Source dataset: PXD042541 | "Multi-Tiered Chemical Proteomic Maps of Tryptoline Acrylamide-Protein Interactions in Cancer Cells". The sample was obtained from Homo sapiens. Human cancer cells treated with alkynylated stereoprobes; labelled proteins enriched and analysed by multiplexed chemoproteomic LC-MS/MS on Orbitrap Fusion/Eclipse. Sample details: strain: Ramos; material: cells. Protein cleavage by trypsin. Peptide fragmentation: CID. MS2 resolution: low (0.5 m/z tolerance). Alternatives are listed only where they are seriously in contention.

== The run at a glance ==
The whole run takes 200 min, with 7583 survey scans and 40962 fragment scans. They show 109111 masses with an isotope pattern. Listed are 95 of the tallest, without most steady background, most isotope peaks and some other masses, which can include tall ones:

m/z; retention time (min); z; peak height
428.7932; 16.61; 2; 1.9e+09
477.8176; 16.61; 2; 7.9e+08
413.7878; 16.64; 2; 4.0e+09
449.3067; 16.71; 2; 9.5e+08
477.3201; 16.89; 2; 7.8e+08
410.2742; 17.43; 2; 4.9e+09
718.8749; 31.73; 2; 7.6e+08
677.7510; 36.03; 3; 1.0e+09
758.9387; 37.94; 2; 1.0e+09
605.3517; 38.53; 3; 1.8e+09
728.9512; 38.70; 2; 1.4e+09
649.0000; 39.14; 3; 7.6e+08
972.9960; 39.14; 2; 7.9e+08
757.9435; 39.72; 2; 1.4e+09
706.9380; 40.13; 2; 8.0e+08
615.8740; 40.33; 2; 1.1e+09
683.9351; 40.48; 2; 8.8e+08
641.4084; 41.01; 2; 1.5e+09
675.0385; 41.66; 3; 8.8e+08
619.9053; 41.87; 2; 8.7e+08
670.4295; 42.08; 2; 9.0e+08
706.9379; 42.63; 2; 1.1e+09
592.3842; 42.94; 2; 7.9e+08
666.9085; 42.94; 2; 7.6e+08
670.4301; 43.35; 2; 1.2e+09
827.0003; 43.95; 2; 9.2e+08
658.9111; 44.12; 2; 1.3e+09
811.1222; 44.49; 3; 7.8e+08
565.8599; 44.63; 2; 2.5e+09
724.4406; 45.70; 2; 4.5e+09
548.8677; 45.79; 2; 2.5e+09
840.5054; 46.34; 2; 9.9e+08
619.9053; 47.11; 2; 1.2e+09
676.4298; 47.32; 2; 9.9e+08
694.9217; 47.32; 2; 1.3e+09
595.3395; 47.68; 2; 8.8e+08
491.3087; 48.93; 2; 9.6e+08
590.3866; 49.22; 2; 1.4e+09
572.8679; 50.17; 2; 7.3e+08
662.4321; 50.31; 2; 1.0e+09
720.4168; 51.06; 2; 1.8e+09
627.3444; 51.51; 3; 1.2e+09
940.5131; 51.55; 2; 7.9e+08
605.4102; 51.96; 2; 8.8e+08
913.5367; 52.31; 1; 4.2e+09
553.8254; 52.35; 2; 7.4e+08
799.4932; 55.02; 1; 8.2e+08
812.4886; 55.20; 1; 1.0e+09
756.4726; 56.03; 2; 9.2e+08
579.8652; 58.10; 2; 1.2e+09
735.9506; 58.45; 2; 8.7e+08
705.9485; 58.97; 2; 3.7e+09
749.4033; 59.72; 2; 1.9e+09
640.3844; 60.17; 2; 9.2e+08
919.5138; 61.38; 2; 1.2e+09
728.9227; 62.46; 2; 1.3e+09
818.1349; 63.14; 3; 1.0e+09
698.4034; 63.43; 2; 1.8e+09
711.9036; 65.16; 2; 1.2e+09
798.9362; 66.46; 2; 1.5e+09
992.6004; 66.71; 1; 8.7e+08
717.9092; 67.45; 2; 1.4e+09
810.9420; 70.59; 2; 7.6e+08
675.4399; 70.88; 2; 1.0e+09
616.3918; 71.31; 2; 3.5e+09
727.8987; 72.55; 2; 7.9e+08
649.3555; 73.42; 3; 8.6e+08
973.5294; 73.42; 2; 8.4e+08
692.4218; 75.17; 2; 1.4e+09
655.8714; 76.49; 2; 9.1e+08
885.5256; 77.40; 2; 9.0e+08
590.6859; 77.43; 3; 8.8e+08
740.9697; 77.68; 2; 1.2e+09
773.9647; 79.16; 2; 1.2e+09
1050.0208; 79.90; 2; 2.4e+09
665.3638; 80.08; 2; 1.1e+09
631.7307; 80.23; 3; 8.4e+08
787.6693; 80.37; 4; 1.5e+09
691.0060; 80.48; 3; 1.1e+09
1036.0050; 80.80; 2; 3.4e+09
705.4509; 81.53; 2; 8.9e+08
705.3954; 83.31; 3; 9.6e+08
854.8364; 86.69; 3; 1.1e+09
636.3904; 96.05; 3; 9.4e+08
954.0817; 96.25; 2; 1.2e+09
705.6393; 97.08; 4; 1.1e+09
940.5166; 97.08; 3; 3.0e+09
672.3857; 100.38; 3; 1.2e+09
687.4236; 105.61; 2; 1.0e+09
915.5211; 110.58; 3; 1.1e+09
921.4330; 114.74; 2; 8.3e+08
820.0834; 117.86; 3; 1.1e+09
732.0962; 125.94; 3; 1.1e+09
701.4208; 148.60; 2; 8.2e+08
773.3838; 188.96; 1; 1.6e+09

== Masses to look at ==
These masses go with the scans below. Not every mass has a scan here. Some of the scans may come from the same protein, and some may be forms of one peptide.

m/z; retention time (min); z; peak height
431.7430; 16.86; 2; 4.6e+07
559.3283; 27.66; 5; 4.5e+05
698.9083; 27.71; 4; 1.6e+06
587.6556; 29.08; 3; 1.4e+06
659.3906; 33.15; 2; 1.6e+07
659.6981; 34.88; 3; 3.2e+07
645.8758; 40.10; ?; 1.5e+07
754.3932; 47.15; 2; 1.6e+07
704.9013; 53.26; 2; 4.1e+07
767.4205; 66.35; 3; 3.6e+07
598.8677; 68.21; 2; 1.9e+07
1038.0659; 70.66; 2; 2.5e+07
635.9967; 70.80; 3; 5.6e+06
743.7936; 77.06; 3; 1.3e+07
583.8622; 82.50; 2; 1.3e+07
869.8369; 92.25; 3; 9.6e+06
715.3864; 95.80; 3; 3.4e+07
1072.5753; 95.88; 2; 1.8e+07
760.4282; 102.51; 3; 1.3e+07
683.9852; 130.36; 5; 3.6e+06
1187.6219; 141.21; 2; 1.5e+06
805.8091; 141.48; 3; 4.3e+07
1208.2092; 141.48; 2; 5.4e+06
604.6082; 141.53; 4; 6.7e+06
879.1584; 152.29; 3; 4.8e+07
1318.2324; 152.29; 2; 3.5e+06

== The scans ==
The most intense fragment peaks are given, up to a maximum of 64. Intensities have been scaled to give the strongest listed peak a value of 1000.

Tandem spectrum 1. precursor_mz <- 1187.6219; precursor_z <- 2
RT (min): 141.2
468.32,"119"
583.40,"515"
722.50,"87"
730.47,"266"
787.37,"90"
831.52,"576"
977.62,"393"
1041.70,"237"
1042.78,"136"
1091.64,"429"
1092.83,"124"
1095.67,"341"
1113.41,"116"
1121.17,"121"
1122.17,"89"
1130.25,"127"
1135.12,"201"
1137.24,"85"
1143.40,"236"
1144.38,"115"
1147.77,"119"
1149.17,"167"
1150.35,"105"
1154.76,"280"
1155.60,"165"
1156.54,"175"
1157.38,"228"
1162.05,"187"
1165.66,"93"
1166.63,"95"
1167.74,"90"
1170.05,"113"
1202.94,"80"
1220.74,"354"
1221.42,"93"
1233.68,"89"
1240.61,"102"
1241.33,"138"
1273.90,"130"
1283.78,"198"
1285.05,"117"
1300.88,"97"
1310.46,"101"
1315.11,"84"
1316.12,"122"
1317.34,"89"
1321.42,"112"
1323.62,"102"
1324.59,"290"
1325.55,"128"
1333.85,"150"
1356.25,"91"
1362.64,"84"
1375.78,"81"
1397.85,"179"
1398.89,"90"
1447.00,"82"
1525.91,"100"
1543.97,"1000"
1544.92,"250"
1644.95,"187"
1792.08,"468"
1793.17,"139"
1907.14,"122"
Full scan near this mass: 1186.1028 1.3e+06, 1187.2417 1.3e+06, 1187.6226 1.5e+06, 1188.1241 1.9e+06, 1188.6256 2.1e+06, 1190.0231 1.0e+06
Candidates:
1) [+304.2071]-YDFTPLIENPSATGEFLR: 99%
Source protein: NFX1-type zinc finger-containing protein 1 (ZNFX1, Q9P2E3)
Fragment ions: b1 = 468.32; b2 = 583.40; y6 = 722.50; b3 = 730.47; b4 = 831.52; y9 = 977.62; b6 = 1041.70; b6 M+1 = 1042.78; y10 = 1091.64; y10 M+1 = 1092.83; b7 = 1154.76; b7 M+1 = 1155.60; y11 = 1220.74; b8 = 1283.78; y12 = 1333.85; b9 = 1397.85; b9 M+1 = 1398.89; y13 = 1447.00; y14-H2O = 1525.91; y14 = 1543.97; y14 M+1 = 1544.92; y15 = 1644.95; y16 = 1792.08; y16 M+1 = 1793.17; y17 = 1907.14

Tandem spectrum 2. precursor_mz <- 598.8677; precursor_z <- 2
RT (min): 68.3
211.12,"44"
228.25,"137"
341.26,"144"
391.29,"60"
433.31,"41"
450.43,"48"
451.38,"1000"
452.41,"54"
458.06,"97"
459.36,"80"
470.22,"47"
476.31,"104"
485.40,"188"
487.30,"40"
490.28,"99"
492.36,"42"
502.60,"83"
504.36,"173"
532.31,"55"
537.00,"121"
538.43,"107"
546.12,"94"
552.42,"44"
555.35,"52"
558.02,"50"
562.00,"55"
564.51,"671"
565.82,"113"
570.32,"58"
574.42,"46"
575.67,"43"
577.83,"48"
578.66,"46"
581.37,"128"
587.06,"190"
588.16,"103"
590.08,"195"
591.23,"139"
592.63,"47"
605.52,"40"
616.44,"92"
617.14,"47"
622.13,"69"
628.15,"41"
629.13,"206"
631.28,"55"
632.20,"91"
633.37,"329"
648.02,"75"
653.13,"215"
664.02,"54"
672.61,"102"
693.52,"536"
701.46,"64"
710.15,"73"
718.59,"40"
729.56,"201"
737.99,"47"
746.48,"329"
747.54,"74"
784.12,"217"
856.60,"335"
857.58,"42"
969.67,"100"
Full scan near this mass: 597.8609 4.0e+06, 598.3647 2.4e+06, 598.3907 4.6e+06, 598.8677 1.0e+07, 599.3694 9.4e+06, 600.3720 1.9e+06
Candidates:
1) VQLYELK[+304.2071]: 98%
Source protein: Pre-mRNA-splicing factor 38B (PRPF38B, Q5VTL8)
Fragment ions: b2-NH3 = 211.12; b2 = 228.25; b3 = 341.26; y1-H2O = 433.31; y1 = 451.38; y1 M+1 = 452.41; a4 or y5-H2O 2+ = 476.31; y5 2+ = 485.40; b4-NH3 = 487.30; b4 = 504.36; y2 = 564.51; parent-H2O 2+ = 590.08; b5-NH3 = 616.44; b5 = 633.37; y3 = 693.52; b6 = 746.48; b6 M+1 = 747.54; y4 = 856.60; y4 M+1 = 857.58; y5 = 969.67

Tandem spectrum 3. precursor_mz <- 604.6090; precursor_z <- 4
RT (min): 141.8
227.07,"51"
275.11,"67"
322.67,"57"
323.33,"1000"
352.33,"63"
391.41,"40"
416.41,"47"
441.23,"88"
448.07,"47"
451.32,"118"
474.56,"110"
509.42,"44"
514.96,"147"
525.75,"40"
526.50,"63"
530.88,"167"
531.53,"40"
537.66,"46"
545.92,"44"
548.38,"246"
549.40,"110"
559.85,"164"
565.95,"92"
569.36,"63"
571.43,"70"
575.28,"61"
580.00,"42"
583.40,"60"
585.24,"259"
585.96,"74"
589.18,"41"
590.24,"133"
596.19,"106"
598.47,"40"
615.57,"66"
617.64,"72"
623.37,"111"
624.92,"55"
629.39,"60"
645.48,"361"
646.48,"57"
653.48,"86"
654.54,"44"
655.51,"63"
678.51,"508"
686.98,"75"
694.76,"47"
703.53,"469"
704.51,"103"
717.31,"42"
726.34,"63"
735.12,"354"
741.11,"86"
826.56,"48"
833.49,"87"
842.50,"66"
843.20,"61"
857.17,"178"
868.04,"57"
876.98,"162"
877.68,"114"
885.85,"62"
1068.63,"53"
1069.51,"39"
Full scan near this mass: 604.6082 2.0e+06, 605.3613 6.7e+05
Candidates:
1) [+304.2071]-GLDIPEVDLVIQSSPPK[+304.2071]: 99%
Source protein: Nucleolar RNA helicase 2 (DDX21, Q9NR30)
Fragment ions: y3 2+ = 323.33; y1 = 451.32; y6 2+ = 474.56; b7 2+ = 514.96; y7 2+ = 530.88; y2 = 548.38; y2 M+1 = 549.40; b3 = 590.24; y3 = 645.48; y3 M+1 = 646.48; b10 2+ = 678.51; b4 = 703.53; b4 M+1 = 704.51; b11 2+ = 735.12; b13-H2O 2+ = 833.49; b13 2+ = 842.50; y13 2+ = 857.17; b14-H2O 2+ = 876.98

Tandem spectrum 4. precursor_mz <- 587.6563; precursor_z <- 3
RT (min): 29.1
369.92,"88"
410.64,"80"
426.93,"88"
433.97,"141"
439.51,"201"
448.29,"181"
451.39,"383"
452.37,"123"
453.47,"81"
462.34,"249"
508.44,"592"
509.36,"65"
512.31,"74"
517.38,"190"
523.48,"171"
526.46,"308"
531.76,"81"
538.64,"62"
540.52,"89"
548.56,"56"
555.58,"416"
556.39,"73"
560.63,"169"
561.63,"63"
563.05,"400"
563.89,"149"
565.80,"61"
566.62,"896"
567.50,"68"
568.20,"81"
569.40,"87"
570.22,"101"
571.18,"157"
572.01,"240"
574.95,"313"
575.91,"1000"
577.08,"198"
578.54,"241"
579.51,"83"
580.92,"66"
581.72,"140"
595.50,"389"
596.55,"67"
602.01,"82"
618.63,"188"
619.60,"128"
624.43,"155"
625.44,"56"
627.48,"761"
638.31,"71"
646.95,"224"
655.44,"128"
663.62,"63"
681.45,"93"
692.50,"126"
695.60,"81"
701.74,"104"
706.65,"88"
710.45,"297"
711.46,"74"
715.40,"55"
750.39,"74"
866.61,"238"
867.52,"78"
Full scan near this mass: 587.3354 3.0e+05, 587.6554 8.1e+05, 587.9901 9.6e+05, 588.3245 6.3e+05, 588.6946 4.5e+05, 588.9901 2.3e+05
Candidates:
1) [+304.2071]-FATGGQGQDSGK[+304.2071]: 99%
Source protein: Protein HIRA (HIRA, P54198)
Fragment ions: b6 2+ = 433.97; y6 2+ = 448.29; y1 = 451.39; b7 2+ = 462.34; y2 = 508.44; y2 M+1 = 509.36; y7 2+ = 512.31; b2 = 523.48; b8 2+ = 526.46; y9 2+ = 569.40; b9-H2O 2+ = 574.95; y3 = 595.50; b3 = 624.43; b3 M+1 = 625.44; b10 2+ = 627.48; y11 2+ = 655.44; b4 = 681.45; y4-H2O = 692.50; y4 = 710.45; y4 M+1 = 711.46; b6 = 866.61; b6 M+1 = 867.52

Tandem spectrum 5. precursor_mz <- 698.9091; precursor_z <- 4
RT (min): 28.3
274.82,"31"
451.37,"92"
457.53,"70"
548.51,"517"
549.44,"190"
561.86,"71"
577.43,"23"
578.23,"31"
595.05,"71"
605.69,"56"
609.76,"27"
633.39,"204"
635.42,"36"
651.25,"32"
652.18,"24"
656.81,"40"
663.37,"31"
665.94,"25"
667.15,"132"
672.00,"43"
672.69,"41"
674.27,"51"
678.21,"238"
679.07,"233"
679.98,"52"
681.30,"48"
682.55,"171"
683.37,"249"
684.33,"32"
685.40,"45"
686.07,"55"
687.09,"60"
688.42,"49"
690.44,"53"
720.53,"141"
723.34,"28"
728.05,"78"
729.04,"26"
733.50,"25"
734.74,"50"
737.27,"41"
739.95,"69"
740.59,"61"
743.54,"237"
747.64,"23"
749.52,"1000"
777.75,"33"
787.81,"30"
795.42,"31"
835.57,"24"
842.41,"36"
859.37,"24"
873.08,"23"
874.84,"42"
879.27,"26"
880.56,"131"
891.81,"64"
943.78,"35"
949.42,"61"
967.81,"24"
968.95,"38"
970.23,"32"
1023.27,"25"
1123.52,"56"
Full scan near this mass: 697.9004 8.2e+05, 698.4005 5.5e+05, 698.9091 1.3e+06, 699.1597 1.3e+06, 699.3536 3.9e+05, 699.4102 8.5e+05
Candidates:
1) [+304.2071]-K[+304.2071]K[+304.2071]AEPSEVDM[+15.9949]NSPK[+304.2071]: 99%
Source protein: Nucleolar RNA helicase 2 (DDX21, Q9NR30)
Fragment ions: y1 = 451.37; y2 = 548.51; y2 M+1 = 549.44; b9 3+ = 633.39; y3 = 635.42; b10 3+ = 682.55; b11 3+ = 720.53; y4 = 749.52

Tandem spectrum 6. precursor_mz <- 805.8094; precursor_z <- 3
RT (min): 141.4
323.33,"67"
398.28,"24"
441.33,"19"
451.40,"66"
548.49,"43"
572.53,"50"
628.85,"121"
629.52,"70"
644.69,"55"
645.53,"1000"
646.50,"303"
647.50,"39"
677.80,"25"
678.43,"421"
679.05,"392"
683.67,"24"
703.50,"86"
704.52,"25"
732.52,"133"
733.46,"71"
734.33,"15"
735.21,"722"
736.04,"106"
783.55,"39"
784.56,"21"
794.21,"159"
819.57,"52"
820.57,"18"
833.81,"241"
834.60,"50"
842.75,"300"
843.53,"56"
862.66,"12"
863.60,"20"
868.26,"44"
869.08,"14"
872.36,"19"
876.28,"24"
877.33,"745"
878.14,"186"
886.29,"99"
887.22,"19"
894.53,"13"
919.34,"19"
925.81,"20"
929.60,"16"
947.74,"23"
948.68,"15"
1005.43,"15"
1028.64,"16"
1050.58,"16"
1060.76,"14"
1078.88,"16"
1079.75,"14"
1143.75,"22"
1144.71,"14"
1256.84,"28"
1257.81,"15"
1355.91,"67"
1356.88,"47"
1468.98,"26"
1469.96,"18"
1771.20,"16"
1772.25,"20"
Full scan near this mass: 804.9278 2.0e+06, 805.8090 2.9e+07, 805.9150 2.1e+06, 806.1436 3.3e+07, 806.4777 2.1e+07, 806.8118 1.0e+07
The same neutral mass as scan 3, in a different charge state and at about the same time. The peaks in common include scan 3's b4, b10 2+, b11 2+, b13 2+, y1, y2, y3 and y3 2+.
Candidates:
1) [+304.2071]-GLDIPEVDLVIQSSPPK[+304.2071]: 99%
Source protein: Nucleolar RNA helicase 2 (DDX21, Q9NR30)
Fragment ions: y3 2+ = 323.33; y1 = 451.40; y2 = 548.49; b9 2+ = 628.85; y3 = 645.53; y3 M+1 = 646.50; b10 2+ = 678.43; b4 = 703.50; b4 M+1 = 704.52; y4 = 732.52; y4 M+1 = 733.46; b11 2+ = 735.21; b5-NH3 = 783.55; b5-NH3 M+1 = 784.56; y5 = 819.57; y5 M+1 = 820.57; b13-H2O 2+ = 833.81; b13 2+ = 842.75; b14-H2O 2+ = 877.33; b14 2+ = 886.29; y6 = 947.74; y6 M+1 = 948.68; b7 = 1028.64; b8 = 1143.75; b8 M+1 = 1144.71; b9 = 1256.84; b9 M+1 = 1257.81; b10 = 1355.91; b10 M+1 = 1356.88; b11 = 1468.98; b11 M+1 = 1469.96

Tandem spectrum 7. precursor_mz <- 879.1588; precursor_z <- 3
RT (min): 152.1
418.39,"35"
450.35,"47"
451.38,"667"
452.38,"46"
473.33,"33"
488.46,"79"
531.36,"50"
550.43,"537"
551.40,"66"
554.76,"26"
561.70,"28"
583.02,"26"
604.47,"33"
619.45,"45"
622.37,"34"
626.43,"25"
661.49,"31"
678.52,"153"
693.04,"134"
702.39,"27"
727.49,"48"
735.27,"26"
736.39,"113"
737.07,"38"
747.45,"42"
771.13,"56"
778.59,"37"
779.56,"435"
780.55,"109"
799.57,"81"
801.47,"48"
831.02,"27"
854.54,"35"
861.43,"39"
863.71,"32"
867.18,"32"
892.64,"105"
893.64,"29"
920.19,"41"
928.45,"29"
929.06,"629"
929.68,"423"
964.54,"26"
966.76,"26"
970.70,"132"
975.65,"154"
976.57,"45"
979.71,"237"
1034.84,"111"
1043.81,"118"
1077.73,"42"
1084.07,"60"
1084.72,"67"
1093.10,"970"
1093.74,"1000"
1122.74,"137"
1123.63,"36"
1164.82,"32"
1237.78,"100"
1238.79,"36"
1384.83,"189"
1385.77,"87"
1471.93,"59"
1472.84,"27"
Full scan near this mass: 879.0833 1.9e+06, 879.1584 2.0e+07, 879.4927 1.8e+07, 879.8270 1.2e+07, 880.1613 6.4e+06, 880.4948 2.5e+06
Candidates:
1) [+304.2071]-LLSEEVFDFSSGQITQVK[+304.2071]: 99%
Source protein: Exportin-1 (XPO1, O14980)
Fragment ions: b1 = 418.39; y1 = 451.38; y1 M+1 = 452.38; b2 = 531.36; y2 = 550.43; y2 M+1 = 551.40; y8 2+ = 583.02; y9 2+ = 626.43; y3-NH3 = 661.49; y3 = 678.52; b9 2+ = 693.04; b10-H2O 2+ = 727.49; b10 2+ = 736.39; b4 = 747.45; y4 = 779.56; y4 M+1 = 780.55; b12-H2O 2+ = 799.57; y12 2+ = 831.02; y5 = 892.64; y5 M+1 = 893.64; b14-H2O 2+ = 920.19; b14 2+ = 929.06; b15-H2O 2+ = 970.70; b6 = 975.65; b6 M+1 = 976.57; b15 2+ = 979.71; b16-H2O 2+ = 1034.84; b16 2+ = 1043.81; y7 = 1077.73; b17 2+ = 1093.10; b7 = 1122.74; b7 M+1 = 1123.63; y8 = 1164.82; b8 = 1237.78; b8 M+1 = 1238.79; b9 = 1384.83; b9 M+1 = 1385.77; b10 = 1471.93; b10 M+1 = 1472.84

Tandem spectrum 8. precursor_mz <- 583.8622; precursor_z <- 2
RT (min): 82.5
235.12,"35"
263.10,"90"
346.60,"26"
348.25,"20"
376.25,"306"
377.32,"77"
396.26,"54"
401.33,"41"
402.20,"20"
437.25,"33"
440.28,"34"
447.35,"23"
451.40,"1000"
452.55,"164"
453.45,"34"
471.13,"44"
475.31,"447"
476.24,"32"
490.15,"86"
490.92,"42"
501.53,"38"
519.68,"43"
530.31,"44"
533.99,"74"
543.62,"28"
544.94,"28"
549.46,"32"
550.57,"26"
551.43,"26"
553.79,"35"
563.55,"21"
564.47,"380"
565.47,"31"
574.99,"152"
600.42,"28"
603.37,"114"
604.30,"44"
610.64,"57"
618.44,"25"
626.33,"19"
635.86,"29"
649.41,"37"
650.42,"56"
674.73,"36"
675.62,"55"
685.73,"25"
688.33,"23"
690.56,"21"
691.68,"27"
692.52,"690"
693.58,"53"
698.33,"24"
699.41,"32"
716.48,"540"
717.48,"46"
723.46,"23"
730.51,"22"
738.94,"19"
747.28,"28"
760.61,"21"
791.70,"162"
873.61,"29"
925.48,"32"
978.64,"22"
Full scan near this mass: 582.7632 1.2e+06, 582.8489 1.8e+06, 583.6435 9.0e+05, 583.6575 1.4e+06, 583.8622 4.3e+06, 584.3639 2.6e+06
Candidates:
1) DFLVQIK[+304.2071]: 98%
Source protein: Exportin-1 (XPO1, O14980)
Fragment ions: a2 = 235.12; b2 = 263.10; a3 = 348.25; b3 = 376.25; b3 M+1 = 377.32; a4 = 447.35; y1 = 451.40; y1 M+1 = 452.55; b4 = 475.31; b4 M+1 = 476.24; y2 = 564.47; y2 M+1 = 565.47; parent-H2O 2+ = 574.99; b5 = 603.37; b5 M+1 = 604.30; y3 = 692.52; y3 M+1 = 693.58; b6-NH3 = 699.41; b6 = 716.48; b6 M+1 = 717.48; y4 = 791.70

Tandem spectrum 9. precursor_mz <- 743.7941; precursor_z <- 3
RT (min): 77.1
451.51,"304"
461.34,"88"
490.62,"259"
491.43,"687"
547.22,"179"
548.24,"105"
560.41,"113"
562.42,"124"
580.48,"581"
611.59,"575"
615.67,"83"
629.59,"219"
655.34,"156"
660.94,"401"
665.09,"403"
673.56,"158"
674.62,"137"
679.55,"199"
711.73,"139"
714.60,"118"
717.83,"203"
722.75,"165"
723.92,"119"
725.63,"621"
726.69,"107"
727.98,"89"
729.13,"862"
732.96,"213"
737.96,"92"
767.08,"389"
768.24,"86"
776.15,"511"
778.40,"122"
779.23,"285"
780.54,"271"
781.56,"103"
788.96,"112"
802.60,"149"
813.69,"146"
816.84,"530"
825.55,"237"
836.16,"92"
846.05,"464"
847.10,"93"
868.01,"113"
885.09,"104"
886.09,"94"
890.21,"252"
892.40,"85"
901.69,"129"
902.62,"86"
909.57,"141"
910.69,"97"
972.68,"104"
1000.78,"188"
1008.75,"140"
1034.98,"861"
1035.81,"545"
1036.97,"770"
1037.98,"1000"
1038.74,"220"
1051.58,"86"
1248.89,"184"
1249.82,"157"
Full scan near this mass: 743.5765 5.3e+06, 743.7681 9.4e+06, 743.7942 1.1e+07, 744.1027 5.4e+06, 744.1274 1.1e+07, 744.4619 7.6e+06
Candidates:
1) [+304.2071]-K[+304.2071]LELEVETVEK[+304.2071]: 99%
Source protein: Protein HIRA (HIRA, P54198)
Fragment ions: y1 = 451.51; b3 2+ = 490.62; b4 2+ = 547.22; y2-H2O = 562.42; y2 = 580.48; b5 2+ = 611.59; b6 2+ = 660.94; y3 = 679.55; b7 2+ = 725.63; b8-H2O 2+ = 767.08; b8 2+ = 776.15; y4 = 780.54; y4 M+1 = 781.56; b9 2+ = 825.55; b10 2+ = 890.21; y5 = 909.57; y5 M+1 = 910.69; y6 = 1008.75

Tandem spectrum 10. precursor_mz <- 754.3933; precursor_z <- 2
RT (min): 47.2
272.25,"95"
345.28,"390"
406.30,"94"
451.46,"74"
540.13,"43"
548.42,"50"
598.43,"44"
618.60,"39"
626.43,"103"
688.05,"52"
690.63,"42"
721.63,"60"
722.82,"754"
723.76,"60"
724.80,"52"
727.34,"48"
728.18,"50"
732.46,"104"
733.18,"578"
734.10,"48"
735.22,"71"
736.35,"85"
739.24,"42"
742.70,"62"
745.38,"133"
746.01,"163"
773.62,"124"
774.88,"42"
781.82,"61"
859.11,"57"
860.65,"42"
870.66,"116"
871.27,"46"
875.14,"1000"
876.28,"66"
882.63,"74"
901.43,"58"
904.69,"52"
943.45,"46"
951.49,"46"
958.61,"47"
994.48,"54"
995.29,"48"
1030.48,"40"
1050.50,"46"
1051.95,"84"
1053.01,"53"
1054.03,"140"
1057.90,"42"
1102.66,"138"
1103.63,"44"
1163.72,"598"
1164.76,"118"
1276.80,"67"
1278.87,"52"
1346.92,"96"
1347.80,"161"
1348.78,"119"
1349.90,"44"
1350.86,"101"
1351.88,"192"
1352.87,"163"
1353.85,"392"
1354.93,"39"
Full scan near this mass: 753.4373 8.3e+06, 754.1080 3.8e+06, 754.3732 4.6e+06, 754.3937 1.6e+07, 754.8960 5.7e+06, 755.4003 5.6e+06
Candidates:
1) [+304.2071]-TGYFSSTDLGR: 99%
Source protein: Activating signal cointegrator 1 complex subunit 3 (ASCC3, Q8N3C0)
Fragment ions: y5-H2O 2+ = 272.25; y3 = 345.28; b1 = 406.30; a3 = 598.43; b3 = 626.43; b4 = 773.62; b5 = 860.65; y8 = 882.63; b7-H2O = 1030.48; y10 = 1102.66; y10 M+1 = 1103.63; b8 = 1163.72; b8 M+1 = 1164.76; b9 = 1276.80

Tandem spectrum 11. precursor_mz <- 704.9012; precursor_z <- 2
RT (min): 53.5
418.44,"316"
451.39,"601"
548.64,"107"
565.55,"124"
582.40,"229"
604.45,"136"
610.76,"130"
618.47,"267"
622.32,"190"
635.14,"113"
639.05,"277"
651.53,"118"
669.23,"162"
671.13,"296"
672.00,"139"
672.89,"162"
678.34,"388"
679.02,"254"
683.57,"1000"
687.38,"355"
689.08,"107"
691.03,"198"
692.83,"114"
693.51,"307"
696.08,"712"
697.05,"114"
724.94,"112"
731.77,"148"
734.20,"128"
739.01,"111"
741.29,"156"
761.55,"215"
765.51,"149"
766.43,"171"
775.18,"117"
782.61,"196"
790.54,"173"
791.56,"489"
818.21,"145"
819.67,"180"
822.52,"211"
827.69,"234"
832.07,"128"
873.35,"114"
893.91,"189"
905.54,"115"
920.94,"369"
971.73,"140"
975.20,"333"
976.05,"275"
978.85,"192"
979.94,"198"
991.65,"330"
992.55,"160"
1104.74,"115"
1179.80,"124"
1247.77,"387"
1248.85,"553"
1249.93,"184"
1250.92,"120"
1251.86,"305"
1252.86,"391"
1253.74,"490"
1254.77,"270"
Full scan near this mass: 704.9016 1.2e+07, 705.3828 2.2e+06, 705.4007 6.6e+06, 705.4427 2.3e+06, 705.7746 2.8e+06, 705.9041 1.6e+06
Candidates:
1) [+304.2071]-LAEFGAAGVNR: 99%
Source protein: Radical S-adenosyl methionine domain-containing protein 1, mitochondrial (RSAD1, Q9HA92)
Fragment ions: b1 = 418.44; b3 = 618.47; parent-H2O 2+ = 696.08; b4 = 765.51; y8 = 791.56; b5 = 822.52; y10 = 991.65; y10 M+1 = 992.55

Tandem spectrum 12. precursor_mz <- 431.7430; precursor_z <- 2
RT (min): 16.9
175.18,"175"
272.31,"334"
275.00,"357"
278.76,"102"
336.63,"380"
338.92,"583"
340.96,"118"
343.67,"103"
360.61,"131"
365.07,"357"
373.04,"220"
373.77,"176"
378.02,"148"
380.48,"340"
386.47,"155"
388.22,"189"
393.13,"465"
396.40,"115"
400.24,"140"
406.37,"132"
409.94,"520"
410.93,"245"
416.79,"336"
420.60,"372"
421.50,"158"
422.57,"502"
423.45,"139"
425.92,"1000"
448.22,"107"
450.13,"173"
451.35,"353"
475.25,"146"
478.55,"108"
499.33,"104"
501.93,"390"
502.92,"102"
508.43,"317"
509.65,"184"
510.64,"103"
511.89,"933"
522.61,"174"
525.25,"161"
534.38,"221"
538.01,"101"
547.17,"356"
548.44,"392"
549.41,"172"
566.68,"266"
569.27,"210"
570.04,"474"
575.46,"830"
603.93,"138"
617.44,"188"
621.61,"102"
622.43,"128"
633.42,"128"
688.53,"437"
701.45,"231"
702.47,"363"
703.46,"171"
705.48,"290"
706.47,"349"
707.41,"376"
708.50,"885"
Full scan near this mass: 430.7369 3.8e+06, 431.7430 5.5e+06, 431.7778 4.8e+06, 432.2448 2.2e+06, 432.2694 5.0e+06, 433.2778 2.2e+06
Candidates: no confident match

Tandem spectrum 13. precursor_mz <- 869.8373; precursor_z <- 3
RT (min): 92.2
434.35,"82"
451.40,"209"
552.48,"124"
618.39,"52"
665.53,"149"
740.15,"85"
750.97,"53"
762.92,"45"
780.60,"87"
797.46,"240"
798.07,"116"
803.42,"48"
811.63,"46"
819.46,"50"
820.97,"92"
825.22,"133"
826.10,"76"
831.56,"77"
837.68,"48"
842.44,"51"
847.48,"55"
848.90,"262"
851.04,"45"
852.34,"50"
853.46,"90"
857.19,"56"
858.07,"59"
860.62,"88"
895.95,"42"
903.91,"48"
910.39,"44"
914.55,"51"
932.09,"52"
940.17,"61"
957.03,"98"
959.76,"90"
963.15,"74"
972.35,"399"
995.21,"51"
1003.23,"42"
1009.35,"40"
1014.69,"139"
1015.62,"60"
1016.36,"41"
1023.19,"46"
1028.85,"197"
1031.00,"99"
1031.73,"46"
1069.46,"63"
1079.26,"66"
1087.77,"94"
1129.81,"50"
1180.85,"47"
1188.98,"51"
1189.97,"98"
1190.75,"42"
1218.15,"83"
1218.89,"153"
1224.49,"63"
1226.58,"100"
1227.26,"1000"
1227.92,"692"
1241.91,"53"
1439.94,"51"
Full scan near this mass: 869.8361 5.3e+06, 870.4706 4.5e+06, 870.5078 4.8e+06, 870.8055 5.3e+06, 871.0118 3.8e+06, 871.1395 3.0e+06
Candidates:
1) [+304.2071]-ELANQVSK[+304.2071]DFSDITK[+304.2071]: 99%
Source protein: Nucleolar RNA helicase 2 (DDX21, Q9NR30)
Fragment ions: y1 = 451.40; y2 = 552.48; b3 = 618.39; y3 = 665.53; b8 2+ = 740.15; y4 = 780.60; b9 2+ = 797.46; y9 2+ = 825.22; b5 = 860.62; b11 2+ = 914.55; b6 = 959.76; b12-H2O 2+ = 963.15; b12 2+ = 972.35; y6 = 1014.69; y6 M+1 = 1015.62; b13 2+ = 1028.85; y13 2+ = 1031.00; y14 2+ = 1087.77; y7 = 1129.81

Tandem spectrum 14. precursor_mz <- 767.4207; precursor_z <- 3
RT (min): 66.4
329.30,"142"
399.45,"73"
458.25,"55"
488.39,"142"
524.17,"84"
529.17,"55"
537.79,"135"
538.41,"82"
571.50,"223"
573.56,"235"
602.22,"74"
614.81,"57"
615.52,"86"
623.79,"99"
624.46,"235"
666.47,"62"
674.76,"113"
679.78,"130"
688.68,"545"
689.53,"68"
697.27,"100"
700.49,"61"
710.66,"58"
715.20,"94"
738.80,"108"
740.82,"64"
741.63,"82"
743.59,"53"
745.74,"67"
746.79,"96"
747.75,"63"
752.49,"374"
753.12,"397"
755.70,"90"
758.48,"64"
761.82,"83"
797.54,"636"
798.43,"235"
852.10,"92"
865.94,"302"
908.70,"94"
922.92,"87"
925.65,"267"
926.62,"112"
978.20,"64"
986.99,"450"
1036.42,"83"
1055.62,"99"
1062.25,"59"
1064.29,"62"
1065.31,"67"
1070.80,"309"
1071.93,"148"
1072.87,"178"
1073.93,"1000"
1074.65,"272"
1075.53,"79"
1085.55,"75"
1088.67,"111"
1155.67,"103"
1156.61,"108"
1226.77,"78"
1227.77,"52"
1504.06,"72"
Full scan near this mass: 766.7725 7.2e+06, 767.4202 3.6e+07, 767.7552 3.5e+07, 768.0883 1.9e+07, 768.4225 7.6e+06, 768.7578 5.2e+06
Candidates:
1) [+304.2071]-RWQLSVATEQPELEGPR: 99%
Source protein: Nucleolar RNA helicase 2 (DDX21, Q9NR30)
Fragment ions: y3 = 329.30; y7 2+ = 399.45; y4 = 458.25; b5 2+ = 488.39; b6 2+ = 537.79; y5 = 571.50; b7 2+ = 573.56; b8 2+ = 623.79; b9 2+ = 688.68; y6 = 700.49; b10-H2O 2+ = 743.59; b10 2+ = 752.49; b3-NH3 = 758.48; parent-H2O 3+ = 761.82; y7 = 797.54; y7 M+1 = 798.43; b12 2+ = 865.94; y8 = 925.65; y8 M+1 = 926.62; b14 2+ = 986.99; b6 = 1074.65; b6 M+1 = 1075.53; y10 = 1155.67; y11 = 1226.77; y11 M+1 = 1227.77; b10 = 1504.06

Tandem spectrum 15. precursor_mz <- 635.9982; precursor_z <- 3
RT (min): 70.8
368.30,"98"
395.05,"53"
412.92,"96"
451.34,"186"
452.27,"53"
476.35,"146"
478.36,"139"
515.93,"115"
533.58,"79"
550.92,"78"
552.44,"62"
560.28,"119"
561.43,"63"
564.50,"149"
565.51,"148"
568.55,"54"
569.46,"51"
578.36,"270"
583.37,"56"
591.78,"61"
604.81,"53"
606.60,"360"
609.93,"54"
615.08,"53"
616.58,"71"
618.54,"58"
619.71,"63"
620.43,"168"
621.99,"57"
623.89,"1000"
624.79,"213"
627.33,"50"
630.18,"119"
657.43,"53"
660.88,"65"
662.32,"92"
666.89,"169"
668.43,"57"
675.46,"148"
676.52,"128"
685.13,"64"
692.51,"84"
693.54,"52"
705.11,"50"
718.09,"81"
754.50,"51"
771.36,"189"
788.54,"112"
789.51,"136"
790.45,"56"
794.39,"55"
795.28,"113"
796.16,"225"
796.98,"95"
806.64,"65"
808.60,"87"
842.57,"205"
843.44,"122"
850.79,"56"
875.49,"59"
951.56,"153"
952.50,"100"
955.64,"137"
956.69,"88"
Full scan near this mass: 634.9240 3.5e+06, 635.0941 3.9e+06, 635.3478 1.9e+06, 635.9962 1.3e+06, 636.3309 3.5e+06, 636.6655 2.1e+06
Candidates:
1) [+304.2071]-YDSTAIYLDTHFR: 99%
Source protein: NFX1-type zinc finger-containing protein 1 (ZNFX1, Q9P2E3)
Fragment ions: y6 2+ = 395.05; y7 2+ = 476.35; b6 2+ = 478.36; y4 or b7 2+ = 560.28; y9 2+ = 568.55; b2 = 583.37; b8 2+ = 616.58; parent-H2O 3+ = 630.18; y5-H2O = 657.43; y11 2+ = 662.32; y5 = 675.46; y6 = 788.54; b5 = 842.57; b5 M+1 = 843.44; y7 = 951.56; y7 M+1 = 952.50; b6 = 955.64; b6 M+1 = 956.69

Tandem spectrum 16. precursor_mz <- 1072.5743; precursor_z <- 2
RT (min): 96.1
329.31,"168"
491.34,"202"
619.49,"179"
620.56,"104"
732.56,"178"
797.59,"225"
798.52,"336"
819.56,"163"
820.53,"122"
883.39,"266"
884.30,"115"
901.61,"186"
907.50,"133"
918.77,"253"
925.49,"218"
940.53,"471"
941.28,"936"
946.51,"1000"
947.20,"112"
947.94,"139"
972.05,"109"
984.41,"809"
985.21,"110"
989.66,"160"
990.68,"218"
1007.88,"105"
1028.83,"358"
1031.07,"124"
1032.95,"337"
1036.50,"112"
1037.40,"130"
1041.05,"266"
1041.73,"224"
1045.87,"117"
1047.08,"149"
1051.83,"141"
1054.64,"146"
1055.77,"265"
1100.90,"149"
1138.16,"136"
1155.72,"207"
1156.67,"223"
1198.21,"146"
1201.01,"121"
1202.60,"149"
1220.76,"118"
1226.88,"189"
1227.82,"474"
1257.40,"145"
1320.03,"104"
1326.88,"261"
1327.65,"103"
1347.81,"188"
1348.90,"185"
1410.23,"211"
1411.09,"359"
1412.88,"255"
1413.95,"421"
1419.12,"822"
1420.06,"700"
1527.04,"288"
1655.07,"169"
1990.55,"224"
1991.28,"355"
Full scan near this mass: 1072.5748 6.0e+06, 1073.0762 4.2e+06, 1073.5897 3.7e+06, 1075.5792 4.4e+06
Relative to scan 14, the neutral mass is about 156.11 Da lighter. Recurring here: scan 14's y3, y7, y8, y10 and y11. Moved by the same mass: that scan's b6 to 918.77 (b5 here), b10 to 1347.81 (b9 here).
Candidates:
1) [+304.2071]-WQLSVATEQPELEGPR: 99%
Source protein: Nucleolar RNA helicase 2 (DDX21, Q9NR30)
Fragment ions: y3 = 329.31; b1 = 491.34; b2 = 619.49; b3 = 732.56; y7 = 797.59; b4 = 819.56; b5-NH3 = 901.61; y8-H2O = 907.50; b5 = 918.77; y8 = 925.49; b6 = 989.66; y9 = 1054.64; y10 = 1155.72; y11 = 1226.88; b9 = 1347.81; b9 M+1 = 1348.90; y13 = 1412.88

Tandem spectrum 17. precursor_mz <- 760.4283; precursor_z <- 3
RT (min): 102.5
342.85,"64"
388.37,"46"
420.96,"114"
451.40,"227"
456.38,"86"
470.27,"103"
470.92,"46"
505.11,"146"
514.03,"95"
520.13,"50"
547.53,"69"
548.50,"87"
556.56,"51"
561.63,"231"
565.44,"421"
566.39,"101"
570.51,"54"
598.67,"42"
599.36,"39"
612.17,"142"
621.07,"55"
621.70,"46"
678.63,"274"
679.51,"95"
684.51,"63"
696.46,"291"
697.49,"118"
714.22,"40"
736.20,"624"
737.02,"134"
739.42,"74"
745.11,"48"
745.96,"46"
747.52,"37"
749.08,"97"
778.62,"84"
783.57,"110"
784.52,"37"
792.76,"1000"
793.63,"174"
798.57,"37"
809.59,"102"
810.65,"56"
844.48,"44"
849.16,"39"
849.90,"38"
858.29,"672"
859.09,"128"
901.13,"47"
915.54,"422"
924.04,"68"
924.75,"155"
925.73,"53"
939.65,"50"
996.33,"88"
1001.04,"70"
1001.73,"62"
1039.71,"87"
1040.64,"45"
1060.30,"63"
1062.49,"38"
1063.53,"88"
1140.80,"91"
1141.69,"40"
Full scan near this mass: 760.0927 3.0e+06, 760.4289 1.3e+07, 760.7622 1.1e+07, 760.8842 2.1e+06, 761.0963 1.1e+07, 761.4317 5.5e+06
Candidates:
1) [+304.2071]-LEHVGVSLTDDLMNK[+304.2071]: 99%
Source protein: FAST kinase domain-containing protein 5, mitochondrial (FASTKD5, Q7L8L6)
Fragment ions: b3 2+ = 342.85; b5 2+ = 420.96; y1 = 451.40; b6 2+ = 470.27; b7-H2O 2+ = 505.11; b7 2+ = 514.03; y2-NH3 = 548.50; b8-H2O 2+ = 561.63; y2 = 565.44; y2 M+1 = 566.39; b8 2+ = 570.51; b9-H2O 2+ = 612.17; b9 2+ = 621.07; b10 2+ = 678.63; b3 = 684.51; y3 = 696.46; y3 M+1 = 697.49; b11 2+ = 736.20; y11 2+ = 749.08; b4 = 783.57; b4 M+1 = 784.52; b12 2+ = 792.76; y12 2+ = 798.57; y4 = 809.59; y4 M+1 = 810.65; b13 2+ = 858.29; b6 = 939.65; y6 = 1039.71; y6 M+1 = 1040.64; y7 = 1140.80; y7 M+1 = 1141.69

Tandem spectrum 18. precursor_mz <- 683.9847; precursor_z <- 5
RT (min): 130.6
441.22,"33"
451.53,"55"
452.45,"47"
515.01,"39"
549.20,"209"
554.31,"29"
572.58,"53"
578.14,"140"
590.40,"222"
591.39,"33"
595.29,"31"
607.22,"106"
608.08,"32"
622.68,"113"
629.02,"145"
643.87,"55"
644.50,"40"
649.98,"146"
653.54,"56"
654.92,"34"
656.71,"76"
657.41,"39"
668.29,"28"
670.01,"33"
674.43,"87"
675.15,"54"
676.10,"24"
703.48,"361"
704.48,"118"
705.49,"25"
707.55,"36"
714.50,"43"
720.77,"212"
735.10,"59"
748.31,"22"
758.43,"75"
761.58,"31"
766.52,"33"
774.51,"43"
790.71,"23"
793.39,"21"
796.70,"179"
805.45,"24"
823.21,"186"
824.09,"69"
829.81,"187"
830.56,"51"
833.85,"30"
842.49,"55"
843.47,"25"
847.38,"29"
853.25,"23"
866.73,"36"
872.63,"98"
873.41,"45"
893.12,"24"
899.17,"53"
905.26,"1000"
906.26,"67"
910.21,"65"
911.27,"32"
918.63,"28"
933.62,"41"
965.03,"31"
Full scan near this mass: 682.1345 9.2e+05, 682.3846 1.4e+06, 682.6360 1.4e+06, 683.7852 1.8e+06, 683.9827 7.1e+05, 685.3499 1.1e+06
Candidates:
1) [+304.2071]-GLDIPEVDLVIQSSPPK[+304.2071]DVESYIHR selected as M+1: 99%
Source protein: Nucleolar RNA helicase 2 (DDX21, Q9NR30)
Fragment ions: y12 3+ = 578.14; b3 = 590.40; b3 M+1 = 591.39; y13 3+ = 607.22; b9 2+ = 629.02; y14 3+ = 649.98; b4 = 703.48; b4 M+1 = 704.48; y16 3+ = 720.77; y18 3+ = 796.70; y11 2+ = 823.21; y19 3+ = 829.81; y20 3+ = 872.63; y21 3+ = 905.26

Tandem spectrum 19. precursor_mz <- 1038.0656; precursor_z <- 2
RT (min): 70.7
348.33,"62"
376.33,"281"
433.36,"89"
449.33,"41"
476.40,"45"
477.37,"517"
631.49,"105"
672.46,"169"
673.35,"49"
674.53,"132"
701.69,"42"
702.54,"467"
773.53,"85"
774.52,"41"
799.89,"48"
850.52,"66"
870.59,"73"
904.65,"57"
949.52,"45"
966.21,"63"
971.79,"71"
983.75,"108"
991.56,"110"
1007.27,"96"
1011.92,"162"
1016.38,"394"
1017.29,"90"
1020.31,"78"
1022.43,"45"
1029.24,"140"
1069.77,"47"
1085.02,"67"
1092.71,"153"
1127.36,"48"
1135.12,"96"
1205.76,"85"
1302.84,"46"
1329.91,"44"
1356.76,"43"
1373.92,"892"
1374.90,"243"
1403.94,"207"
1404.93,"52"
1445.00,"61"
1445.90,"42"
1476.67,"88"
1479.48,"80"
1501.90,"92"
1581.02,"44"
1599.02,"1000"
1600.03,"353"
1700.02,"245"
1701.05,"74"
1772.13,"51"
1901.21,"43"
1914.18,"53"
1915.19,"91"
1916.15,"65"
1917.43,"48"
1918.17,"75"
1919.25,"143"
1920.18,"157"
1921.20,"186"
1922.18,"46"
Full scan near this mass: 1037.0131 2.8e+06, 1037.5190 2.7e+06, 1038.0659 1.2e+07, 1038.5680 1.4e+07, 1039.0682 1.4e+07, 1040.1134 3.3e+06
Candidates:
1) [+304.2071]-ATPGAPALTSMTPTAVER: 99%
Source protein: Protein HIRA (HIRA, P54198)
Fragment ions: a1 = 348.33; b1 = 376.33; a2 = 449.33; b2 = 477.37; b4 = 631.49; y6 = 672.46; y6 M+1 = 673.35; a5 = 674.53; b5 = 702.54; y7 = 773.53; y7 M+1 = 774.52; y17 2+ = 850.52; b7 = 870.59; y8 = 904.65; b8 = 983.75; y9 = 991.56; parent-H2O 2+ = 1029.24; y10 = 1092.71; y11 = 1205.76; b11 = 1302.84; y13-NH3 = 1356.76; y13 = 1373.92; y13 M+1 = 1374.90; b12 = 1403.94; b12 M+1 = 1404.93; y14 = 1445.00; y14 M+1 = 1445.90; y15 = 1501.90; y16-H2O = 1581.02; y16 = 1599.02; y16 M+1 = 1600.03; y17 = 1700.02; y17 M+1 = 1701.05; b16 = 1772.13; b17 = 1901.21

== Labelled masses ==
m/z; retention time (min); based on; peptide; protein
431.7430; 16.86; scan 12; no label; -
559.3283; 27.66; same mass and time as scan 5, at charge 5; [+304.2071]-K[+304.2071]K[+304.2071]AEPSEVDM[+15.9949]NSPK[+304.2071]; DDX21
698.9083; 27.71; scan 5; [+304.2071]-K[+304.2071]K[+304.2071]AEPSEVDM[+15.9949]NSPK[+304.2071]; DDX21
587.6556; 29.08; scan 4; [+304.2071]-FATGGQGQDSGK[+304.2071]; HIRA
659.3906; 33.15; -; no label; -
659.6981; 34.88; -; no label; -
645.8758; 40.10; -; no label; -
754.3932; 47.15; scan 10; [+304.2071]-TGYFSSTDLGR; ASCC3
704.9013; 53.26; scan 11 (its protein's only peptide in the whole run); [+304.2071]-LAEFGAAGVNR; RSAD1 (rests on one peptide)
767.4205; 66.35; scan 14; [+304.2071]-RWQLSVATEQPELEGPR; DDX21
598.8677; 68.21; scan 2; VQLYELK[+304.2071]; PRPF38B
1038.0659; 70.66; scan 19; [+304.2071]-ATPGAPALTSMTPTAVER; HIRA
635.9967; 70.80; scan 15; [+304.2071]-YDSTAIYLDTHFR; ZNFX1
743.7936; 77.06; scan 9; [+304.2071]-K[+304.2071]LELEVETVEK[+304.2071]; HIRA
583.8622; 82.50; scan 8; DFLVQIK[+304.2071]; XPO1
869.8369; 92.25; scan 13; [+304.2071]-ELANQVSK[+304.2071]DFSDITK[+304.2071]; DDX21
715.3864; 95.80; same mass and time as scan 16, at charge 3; [+304.2071]-WQLSVATEQPELEGPR; DDX21
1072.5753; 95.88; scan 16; [+304.2071]-WQLSVATEQPELEGPR; DDX21
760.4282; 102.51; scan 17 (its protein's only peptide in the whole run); [+304.2071]-LEHVGVSLTDDLMNK[+304.2071]; FASTKD5 (rests on one peptide)
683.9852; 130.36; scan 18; [+304.2071]-GLDIPEVDLVIQSSPPK[+304.2071]DVESYIHR selected as M+1; DDX21
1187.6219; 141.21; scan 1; [+304.2071]-YDFTPLIENPSATGEFLR; ZNFX1
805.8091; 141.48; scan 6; [+304.2071]-GLDIPEVDLVIQSSPPK[+304.2071]; DDX21
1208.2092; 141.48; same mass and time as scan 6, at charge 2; [+304.2071]-GLDIPEVDLVIQSSPPK[+304.2071]; DDX21
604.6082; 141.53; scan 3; [+304.2071]-GLDIPEVDLVIQSSPPK[+304.2071]; DDX21
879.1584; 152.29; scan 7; [+304.2071]-LLSEEVFDFSSGQITQVK[+304.2071]; XPO1
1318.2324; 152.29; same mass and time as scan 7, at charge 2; [+304.2071]-LLSEEVFDFSSGQITQVK[+304.2071]; XPO1

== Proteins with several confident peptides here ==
- Scans 1 and 15: 2 peptides of NFX1-type zinc finger-containing protein 1 (ZNFX1, Q9P2E3). These scans cover residues 362-374 and 555-572 of its 1918 residues.
- Scans 3, 5, 6, 13, 14, 16 and 18: 6 peptides of Nucleolar RNA helicase 2 (DDX21, Q9NR30). These scans cover residues 60-73, 271-285, 500-524 and 702-718 of its 783 residues.
- Scans 4, 9 and 19: 3 peptides of Protein HIRA (HIRA, P54198). These scans cover residues 28-39, 575-592 and 630-640 of its 1017 residues.
- Scans 7 and 8: 2 peptides of Exportin-1 (XPO1, O14980). These scans cover residues 173-190 and 1017-1023 of its 1071 residues.